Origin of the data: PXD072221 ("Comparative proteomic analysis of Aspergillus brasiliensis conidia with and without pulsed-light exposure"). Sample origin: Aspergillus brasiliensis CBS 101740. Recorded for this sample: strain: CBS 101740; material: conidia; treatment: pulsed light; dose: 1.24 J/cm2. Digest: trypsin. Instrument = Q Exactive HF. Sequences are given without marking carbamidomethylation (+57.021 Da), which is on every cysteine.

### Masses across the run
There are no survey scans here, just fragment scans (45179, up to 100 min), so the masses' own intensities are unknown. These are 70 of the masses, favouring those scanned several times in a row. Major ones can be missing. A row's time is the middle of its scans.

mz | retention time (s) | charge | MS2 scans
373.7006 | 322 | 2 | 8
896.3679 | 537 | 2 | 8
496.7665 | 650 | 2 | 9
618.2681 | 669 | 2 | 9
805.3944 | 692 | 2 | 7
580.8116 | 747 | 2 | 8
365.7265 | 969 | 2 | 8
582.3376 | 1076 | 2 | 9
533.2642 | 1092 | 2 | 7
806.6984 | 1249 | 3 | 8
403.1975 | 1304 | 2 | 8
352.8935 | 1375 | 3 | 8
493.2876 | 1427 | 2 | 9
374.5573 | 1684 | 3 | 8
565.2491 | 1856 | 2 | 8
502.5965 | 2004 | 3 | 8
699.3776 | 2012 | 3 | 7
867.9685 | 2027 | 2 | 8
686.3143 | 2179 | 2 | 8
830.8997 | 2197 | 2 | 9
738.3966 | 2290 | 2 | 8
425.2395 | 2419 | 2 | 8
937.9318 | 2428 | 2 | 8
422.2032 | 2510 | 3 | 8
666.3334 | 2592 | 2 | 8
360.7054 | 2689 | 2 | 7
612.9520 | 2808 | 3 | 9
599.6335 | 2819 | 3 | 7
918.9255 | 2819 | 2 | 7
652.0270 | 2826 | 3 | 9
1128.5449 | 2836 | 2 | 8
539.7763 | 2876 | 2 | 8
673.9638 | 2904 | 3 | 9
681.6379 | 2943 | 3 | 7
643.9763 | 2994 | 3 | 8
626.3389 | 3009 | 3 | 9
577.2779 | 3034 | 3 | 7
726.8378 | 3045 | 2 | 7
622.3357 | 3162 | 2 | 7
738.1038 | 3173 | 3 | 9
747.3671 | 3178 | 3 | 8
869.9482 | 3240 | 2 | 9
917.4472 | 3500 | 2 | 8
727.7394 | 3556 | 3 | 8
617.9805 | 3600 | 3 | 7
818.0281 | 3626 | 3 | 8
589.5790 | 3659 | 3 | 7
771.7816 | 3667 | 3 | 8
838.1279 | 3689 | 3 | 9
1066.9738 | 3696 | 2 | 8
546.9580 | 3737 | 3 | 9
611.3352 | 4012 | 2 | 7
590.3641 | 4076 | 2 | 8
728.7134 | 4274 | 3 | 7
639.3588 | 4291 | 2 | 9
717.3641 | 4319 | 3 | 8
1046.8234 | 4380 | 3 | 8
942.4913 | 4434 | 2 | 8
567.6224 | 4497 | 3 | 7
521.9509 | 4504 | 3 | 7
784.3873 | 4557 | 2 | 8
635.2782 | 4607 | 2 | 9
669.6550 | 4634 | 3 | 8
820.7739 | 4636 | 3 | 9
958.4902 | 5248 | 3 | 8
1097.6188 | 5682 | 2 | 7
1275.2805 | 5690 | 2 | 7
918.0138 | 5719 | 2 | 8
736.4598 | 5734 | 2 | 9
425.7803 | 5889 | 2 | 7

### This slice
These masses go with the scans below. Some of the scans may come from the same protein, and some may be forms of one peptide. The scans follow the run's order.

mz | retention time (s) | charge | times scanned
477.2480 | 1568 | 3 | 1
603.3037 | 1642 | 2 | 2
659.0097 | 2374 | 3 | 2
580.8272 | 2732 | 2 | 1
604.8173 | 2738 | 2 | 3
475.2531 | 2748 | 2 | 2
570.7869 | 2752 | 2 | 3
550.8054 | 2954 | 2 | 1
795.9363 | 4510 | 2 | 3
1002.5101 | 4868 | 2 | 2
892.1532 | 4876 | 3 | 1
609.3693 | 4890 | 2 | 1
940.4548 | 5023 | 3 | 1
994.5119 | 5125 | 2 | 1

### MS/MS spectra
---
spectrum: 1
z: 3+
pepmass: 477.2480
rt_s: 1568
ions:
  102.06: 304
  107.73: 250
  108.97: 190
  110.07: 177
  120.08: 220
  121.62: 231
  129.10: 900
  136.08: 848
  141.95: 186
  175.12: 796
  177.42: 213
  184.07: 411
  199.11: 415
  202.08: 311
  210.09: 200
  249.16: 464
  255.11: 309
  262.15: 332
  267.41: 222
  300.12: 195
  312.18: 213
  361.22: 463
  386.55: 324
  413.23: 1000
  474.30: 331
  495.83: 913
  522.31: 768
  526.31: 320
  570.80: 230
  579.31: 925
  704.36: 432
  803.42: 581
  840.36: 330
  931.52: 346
Match: GGSAPEKVDDLVSR
Chance of being right: 99%
Ion assignments: 102.06 (immonium E), 175.12 (y(1)), 184.07 (b(3)-H2O), 202.08 (b(3)), 255.11 (b(4)-H2O), 262.15 (y(2)), 361.22 (y(3)), 474.30 (y(4)), 570.80 (y(10)-NH3²⁺), 579.31 (y(10)²⁺), 704.36 (y(6)), 803.42 (y(7)), 931.52 (y(8))

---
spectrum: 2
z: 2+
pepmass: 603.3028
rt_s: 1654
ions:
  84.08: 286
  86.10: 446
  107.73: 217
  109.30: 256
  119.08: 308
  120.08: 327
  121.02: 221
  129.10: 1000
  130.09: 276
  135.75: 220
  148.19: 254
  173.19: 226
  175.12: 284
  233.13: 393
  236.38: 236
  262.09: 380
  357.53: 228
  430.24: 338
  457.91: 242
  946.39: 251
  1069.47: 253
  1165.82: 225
Match: unidentified

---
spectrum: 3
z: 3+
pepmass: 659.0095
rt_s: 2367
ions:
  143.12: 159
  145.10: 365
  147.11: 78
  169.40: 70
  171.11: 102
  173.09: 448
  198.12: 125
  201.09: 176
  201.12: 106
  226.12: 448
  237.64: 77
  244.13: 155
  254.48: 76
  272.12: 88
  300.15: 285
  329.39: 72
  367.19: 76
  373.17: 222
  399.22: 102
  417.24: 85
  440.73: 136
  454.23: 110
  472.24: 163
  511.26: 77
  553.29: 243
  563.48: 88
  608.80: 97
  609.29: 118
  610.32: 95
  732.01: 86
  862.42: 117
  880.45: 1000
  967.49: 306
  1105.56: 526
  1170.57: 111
Match: TAAEVVGIEPQPEEGIAHK
Chance of being right: 90%
Ion assignments: 143.12 (int(GI-CO)), 145.10 (a(2)), 147.11 (y(1)), 171.11 (int(GI)), 173.09 (b(2)), 201.09 (int(AE)), 226.12 (b(3)-H2O), 244.13 (b(3)), 272.12 (int(AAE)), 300.15 (int(AEV)), 373.17 (b(4)), 399.22 (int(AEVV)), 440.73 (y(8)²⁺), 454.23 (b(5)-H2O), 472.24 (b(5)), 553.29 (y(10)²⁺), 608.80 (y(11)-H2O²⁺), 609.29 (y(11)-NH3²⁺), 610.32 (b(7)-H2O), 880.45 (y(8)), 1105.56 (y(10))

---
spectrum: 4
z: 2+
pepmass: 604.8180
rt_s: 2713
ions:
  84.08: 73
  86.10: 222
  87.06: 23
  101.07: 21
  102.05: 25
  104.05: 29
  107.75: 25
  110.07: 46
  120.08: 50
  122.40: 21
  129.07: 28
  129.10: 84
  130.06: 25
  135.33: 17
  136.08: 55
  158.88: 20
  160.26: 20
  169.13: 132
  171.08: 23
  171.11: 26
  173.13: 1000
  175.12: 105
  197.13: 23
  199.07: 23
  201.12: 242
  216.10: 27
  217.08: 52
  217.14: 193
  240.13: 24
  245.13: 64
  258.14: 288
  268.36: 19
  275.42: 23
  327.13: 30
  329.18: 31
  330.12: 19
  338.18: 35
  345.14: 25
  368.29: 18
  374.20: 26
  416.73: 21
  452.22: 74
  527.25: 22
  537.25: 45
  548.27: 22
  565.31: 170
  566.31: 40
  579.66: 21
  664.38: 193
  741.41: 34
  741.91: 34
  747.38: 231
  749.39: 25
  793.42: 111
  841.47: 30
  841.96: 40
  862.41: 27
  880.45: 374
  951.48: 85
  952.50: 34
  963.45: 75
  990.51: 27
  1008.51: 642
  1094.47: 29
Match: SLGASEVLNYR
Chance of being right: 99%
Ion assignments: 86.10 (immonium L/I), 87.06 (immonium N), 101.07 (int(GA-CO)), 102.05 (immonium E), 129.07 (int(GA)), 136.08 (immonium Y), 171.11 (int(LG)), 173.13 (a(2)), 175.12 (y(1)), 199.07 (int(SE-H2O)), 201.12 (b(2)), 216.10 (int(GAS)), 217.08 (int(SE)), 240.13 (b(3)-H2O), 258.14 (b(3)), 329.18 (b(4)), 338.18 (y(2)), 345.14 (int(GASE)), 452.22 (y(3)), 527.25 (b(6)-H2O), 565.31 (y(4)), 664.38 (y(5)), 793.42 (y(6)), 880.45 (y(7)), 951.48 (y(8)), 1008.51 (y(9))

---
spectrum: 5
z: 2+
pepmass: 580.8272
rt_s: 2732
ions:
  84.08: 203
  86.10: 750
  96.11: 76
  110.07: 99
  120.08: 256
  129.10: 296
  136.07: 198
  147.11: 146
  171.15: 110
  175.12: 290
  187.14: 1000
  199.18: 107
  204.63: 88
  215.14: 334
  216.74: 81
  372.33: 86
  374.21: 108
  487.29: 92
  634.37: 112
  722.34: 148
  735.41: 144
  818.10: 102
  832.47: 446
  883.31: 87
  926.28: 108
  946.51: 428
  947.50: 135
Match: TINPTFLAQR
Chance of being right: 99%
Ion assignments: 86.10 (immonium L/I), 120.08 (immonium F), 175.12 (y(1)), 187.14 (a(2)), 215.14 (b(2)), 374.21 (y(3)), 487.29 (y(4)), 634.37 (y(5)), 735.41 (y(6)), 832.47 (y(7)), 946.51 (y(8))

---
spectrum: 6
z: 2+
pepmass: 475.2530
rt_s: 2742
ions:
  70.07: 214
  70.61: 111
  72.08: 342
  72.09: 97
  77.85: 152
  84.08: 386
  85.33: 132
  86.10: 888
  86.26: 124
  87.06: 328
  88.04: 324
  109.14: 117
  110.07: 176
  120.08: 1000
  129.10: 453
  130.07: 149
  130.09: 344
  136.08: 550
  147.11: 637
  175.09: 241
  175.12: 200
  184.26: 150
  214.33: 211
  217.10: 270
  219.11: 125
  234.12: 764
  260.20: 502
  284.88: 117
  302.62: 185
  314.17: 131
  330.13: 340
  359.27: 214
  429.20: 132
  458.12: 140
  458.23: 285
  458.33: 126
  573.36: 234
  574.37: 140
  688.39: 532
Match: NFDDVVLK
Chance of being right: 98%
Ion assignments: 72.08 (immonium V), 84.08 (immonium K-NH3), 86.10 (immonium L/I), 87.06 (a(1)), 88.04 (immonium D), 120.08 (immonium F), 129.10 (y(1)-H2O), 130.09 (y(1)-NH3), 147.11 (y(1)), 234.12 (a(2)), 260.20 (y(2)), 314.17 (int(DVV)), 330.13 (int(DDV)), 359.27 (y(3)), 429.20 (int(DDVV)), 458.33 (y(4)), 573.36 (y(5)), 688.39 (y(6))

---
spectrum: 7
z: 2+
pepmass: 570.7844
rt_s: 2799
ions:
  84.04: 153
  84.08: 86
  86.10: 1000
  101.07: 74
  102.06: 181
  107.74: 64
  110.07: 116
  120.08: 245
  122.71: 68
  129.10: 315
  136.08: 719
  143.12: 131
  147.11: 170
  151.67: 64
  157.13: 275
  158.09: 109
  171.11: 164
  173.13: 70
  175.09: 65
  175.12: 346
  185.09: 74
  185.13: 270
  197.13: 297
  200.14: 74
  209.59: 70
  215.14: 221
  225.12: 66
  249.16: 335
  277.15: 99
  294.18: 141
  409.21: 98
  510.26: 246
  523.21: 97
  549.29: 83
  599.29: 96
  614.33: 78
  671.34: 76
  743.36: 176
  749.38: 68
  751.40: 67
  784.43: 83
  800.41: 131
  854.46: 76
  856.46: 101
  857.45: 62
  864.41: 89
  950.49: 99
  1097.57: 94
Match: YLDLIM[Oxidation]NDK
Chance of being right: 98%
Ion assignments: 84.08 (immonium K-NH3), 86.10 (immonium L/I), 129.10 (y(1)-H2O), 136.08 (immonium Y), 147.11 (y(1)), 249.16 (a(2)), 277.15 (b(2)), 523.21 (y(4)), 749.38 (y(6)), 800.41 (y(7)-CH4SO), 864.41 (y(7))

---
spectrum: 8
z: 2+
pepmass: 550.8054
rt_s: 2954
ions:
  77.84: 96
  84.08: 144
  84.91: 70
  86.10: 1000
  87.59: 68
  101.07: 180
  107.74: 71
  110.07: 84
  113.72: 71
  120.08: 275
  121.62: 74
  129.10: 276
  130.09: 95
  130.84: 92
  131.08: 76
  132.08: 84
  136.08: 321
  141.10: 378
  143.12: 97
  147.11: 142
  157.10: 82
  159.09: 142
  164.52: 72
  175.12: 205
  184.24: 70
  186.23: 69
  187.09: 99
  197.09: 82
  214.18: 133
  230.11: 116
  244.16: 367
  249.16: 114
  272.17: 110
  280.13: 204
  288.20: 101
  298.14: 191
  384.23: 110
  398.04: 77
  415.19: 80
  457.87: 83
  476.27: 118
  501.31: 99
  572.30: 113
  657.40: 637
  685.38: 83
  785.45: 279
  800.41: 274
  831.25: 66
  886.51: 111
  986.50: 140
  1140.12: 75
Match: [Acetyl]-ATTQGVNVLR
Chance of being right: 99%
Ion assignments: 86.10 (immonium L/I), 101.07 (immonium Q), 175.12 (y(1)), 197.09 (b(2)-H2O), 288.20 (y(2)), 298.14 (b(3)-H2O), 501.31 (y(4)), 657.40 (y(6)), 785.45 (y(7)), 886.51 (y(8))

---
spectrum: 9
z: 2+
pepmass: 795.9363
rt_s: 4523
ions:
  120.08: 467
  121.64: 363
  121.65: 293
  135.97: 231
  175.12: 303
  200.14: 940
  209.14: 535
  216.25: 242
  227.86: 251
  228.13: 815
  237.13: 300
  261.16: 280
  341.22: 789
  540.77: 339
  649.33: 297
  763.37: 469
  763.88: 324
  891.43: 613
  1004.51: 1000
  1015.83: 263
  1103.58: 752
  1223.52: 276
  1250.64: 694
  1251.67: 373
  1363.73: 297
Match: NILFVINQPDVYR
Chance of being right: 98%
Ion assignments: 120.08 (immonium F), 175.12 (y(1)), 200.14 (a(2)), 228.13 (b(2)), 261.16 (int(LF)), 341.22 (b(3)), 649.33 (y(5)), 891.43 (y(7)), 1004.51 (y(8)), 1103.58 (y(9)), 1250.64 (y(10)), 1363.73 (y(11))

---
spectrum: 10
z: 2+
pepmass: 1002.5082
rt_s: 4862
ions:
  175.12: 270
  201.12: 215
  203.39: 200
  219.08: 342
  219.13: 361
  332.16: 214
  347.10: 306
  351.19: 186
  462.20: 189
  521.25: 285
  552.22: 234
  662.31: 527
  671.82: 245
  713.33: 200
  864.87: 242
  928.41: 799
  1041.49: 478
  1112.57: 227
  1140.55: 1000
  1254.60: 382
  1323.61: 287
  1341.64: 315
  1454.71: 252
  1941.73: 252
Match: ALRENDNDIVNSIM[Oxidation]ALSI
Chance of being right: 90%
Ion assignments: 201.12 (y(2)-H2O), 219.08 (int(M[Oxidation]A)), 219.13 (y(2)), 332.16 (int(IM[Oxidation]A)), 521.25 (b(9)²⁺), 662.31 (b(12)-H2O²⁺), 928.41 (b(8)), 1041.49 (b(9)), 1140.55 (b(10)), 1254.60 (b(11)), 1323.61 (b(12)-H2O), 1341.64 (b(12)), 1454.71 (b(13))

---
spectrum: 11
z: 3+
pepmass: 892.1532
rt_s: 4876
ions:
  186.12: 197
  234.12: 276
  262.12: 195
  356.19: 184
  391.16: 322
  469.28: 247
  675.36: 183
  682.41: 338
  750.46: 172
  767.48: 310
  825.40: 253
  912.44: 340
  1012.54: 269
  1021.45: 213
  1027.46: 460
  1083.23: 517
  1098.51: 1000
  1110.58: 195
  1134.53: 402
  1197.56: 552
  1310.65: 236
Match: none found

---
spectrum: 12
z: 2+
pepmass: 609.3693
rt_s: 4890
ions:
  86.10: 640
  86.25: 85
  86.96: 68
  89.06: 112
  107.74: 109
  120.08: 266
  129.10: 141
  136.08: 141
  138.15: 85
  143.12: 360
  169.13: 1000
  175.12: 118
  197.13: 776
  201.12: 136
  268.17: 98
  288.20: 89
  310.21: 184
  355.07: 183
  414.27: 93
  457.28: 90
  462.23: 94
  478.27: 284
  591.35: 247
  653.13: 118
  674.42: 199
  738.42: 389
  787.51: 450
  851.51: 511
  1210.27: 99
Match: GLPVLFLAM[Oxidation]IK
Chance of being right: 99%
Ion assignments: 86.10 (immonium L/I), 120.08 (immonium F), 129.10 (y(1)-H2O), 143.12 (a(2)), 268.17 (b(3)), 310.21 (int(LPV)), 414.27 (y(4)-CH4SO), 457.28 (int(PVLF)), 478.27 (y(4)), 591.35 (y(5)), 674.42 (y(6)-CH4SO), 738.42 (y(6)), 851.51 (y(7))

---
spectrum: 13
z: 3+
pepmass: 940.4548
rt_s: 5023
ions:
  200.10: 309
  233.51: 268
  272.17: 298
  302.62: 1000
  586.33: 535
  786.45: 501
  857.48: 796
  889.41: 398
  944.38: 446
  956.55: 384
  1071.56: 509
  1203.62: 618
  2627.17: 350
Match: AQVSVDM[Oxidation]FLFSSQ[Deamidated]YQDVASLSNLPR
Chance of being right: 50%
Could also be: AQVSVDM[Oxidation]FLFSSQYQ[Deamidated]DVASLSNLPR, probability 25%; AQVSVDM[Oxidation]FLFSSQYQDVASLSNLPR with an M+1 precursor, probability 15%
A deamidated peptide is hard to tell from a heavier isotope of the unmodified one.
Ion assignments under the best match: 200.10 (b(2)), 272.17 (y(2)), 586.33 (y(5)), 786.45 (y(7)), 857.48 (y(8)), 956.55 (y(9)), 1071.56 (y(10))

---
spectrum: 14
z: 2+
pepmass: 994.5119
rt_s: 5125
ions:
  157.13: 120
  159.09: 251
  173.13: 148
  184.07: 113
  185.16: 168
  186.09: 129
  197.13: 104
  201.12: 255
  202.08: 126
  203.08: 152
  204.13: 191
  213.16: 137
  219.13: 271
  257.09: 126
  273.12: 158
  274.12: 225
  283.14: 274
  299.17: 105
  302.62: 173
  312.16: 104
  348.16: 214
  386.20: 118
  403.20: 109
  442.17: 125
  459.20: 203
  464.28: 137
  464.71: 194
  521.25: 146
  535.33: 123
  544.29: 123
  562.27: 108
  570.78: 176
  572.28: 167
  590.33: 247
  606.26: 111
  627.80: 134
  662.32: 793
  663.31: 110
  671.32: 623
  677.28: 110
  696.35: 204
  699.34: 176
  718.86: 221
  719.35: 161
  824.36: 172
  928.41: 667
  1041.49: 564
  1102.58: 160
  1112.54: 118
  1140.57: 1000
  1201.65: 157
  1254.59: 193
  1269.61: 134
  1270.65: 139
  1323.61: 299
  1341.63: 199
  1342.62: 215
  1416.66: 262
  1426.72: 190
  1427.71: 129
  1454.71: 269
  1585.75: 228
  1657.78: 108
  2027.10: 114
Relative to scan 10, this peptide measures about 15.99 Da lighter. Recurring here: that scan's b(8), b(9), b(9)²⁺, b(10), b(11), b(12), b(13) and y(2).
Match: ALRENDNDIVNSIMALSI
Chance of being right: 99%
Ion assignments: 157.13 (a(2)), 184.07 (int(NS-H2O)), 185.16 (int(IV-CO)), 201.12 (y(2)-H2O), 202.08 (int(NS)), 203.08 (int(MA)), 213.16 (int(IV)), 219.13 (y(2)), 403.20 (int(SIMA)), 521.25 (b(9)²⁺), 562.27 (b(10)-NH3²⁺), 570.78 (b(10)²⁺), 627.80 (b(11)²⁺), 662.32 (b(12)-H2O²⁺), 671.32 (b(12)²⁺), 699.34 (b(6)), 718.86 (b(13)-H2O²⁺), 719.35 (b(13)-NH3²⁺), 928.41 (b(8)), 1041.49 (b(9)), 1140.57 (b(10)), 1254.59 (b(11)), 1323.61 (b(12)-H2O), 1341.63 (b(12)), 1426.72 (a(13)), 1454.71 (b(13)), 1585.75 (b(14))
Likely co-fragmented peptide: WSGQIFEPVDYMAFIGK, charge 2, m/z 994.48; its peaks: 204.13 (y(2)), 274.12 (b(2)), 459.20 (b(4)), 464.28 (y(4)), 535.33 (y(5)), 572.28 (b(5)), 1269.61 (y(11))

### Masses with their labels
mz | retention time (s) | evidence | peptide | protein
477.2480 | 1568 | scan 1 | GGSAPEKVDDLVSR | protein disulfide-isomerase (A0A1L9U943)
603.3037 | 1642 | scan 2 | no label | -
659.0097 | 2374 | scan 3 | TAAEVVGIEPQPEEGIAHK | Lysine--tRNA ligase (A0A1L9V152)
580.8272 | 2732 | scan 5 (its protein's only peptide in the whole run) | TINPTFLAQR | Mitochondrial zinc maintenance protein 1, mitochondrial (A0A1L9UBY6) (rests on one peptide)
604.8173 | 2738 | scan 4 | SLGASEVLNYR | Enoyl reductase (ER) domain-containing protein (A0A1L9U371)
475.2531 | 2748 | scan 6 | NFDDVVLK | protein disulfide-isomerase (A0A1L9U943)
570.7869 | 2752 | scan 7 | YLDLIM[Oxidation]NDK | Lysine--tRNA ligase (A0A1L9V152)
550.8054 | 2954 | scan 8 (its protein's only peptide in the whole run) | [Acetyl]-ATTQGVNVLR | ATP synthase F(0) complex subunit e, mitochondrial (A0A1L9UJ48) (rests on one peptide)
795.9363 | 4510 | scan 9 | NILFVINQPDVYR | Nascent polypeptide-associated complex subunit alpha (A0A1L9UBL5)
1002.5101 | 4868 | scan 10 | ALRENDNDIVNSIM[Oxidation]ALSI | Nascent polypeptide-associated complex subunit alpha (A0A1L9UBL5)
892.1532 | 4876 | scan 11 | no label | -
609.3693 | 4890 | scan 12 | GLPVLFLAM[Oxidation]IK | Protein transport protein SEC24 (A0A1L9UNV7)
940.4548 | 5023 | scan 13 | AQVSVDM[Oxidation]FLFSSQ[Deamidated]YQDVASLSNLPR (uncertain) | Protein transport protein SEC24 (A0A1L9UNV7)
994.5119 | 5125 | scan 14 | ALRENDNDIVNSIMALSI | Nascent polypeptide-associated complex subunit alpha (A0A1L9UBL5)

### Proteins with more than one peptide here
- Scans 1 and 6: 2 peptides of protein disulfide-isomerase (ASPBRDRAFT_58245, A0A1L9U943). These scans cover residues 28-35 and 328-341 of its 360 residues.
- Scans 3 and 7: 2 peptides of Lysine--tRNA ligase (ASPBRDRAFT_36867, A0A1L9V152). These scans cover residues 235-243 and 586-604 of its 604 residues.
- Scans 9, 10 and 14: 2 peptides of Nascent polypeptide-associated complex subunit alpha (ASPBRDRAFT_46374, A0A1L9UBL5). These scans cover residues 77-89 and 185-202 of its 202 residues.
- Scans 12 and 13: 2 peptides of Protein transport protein SEC24 (ASPBRDRAFT_496933, A0A1L9UNV7). These scans cover residues 502-526 and 717-727 of its 919 residues.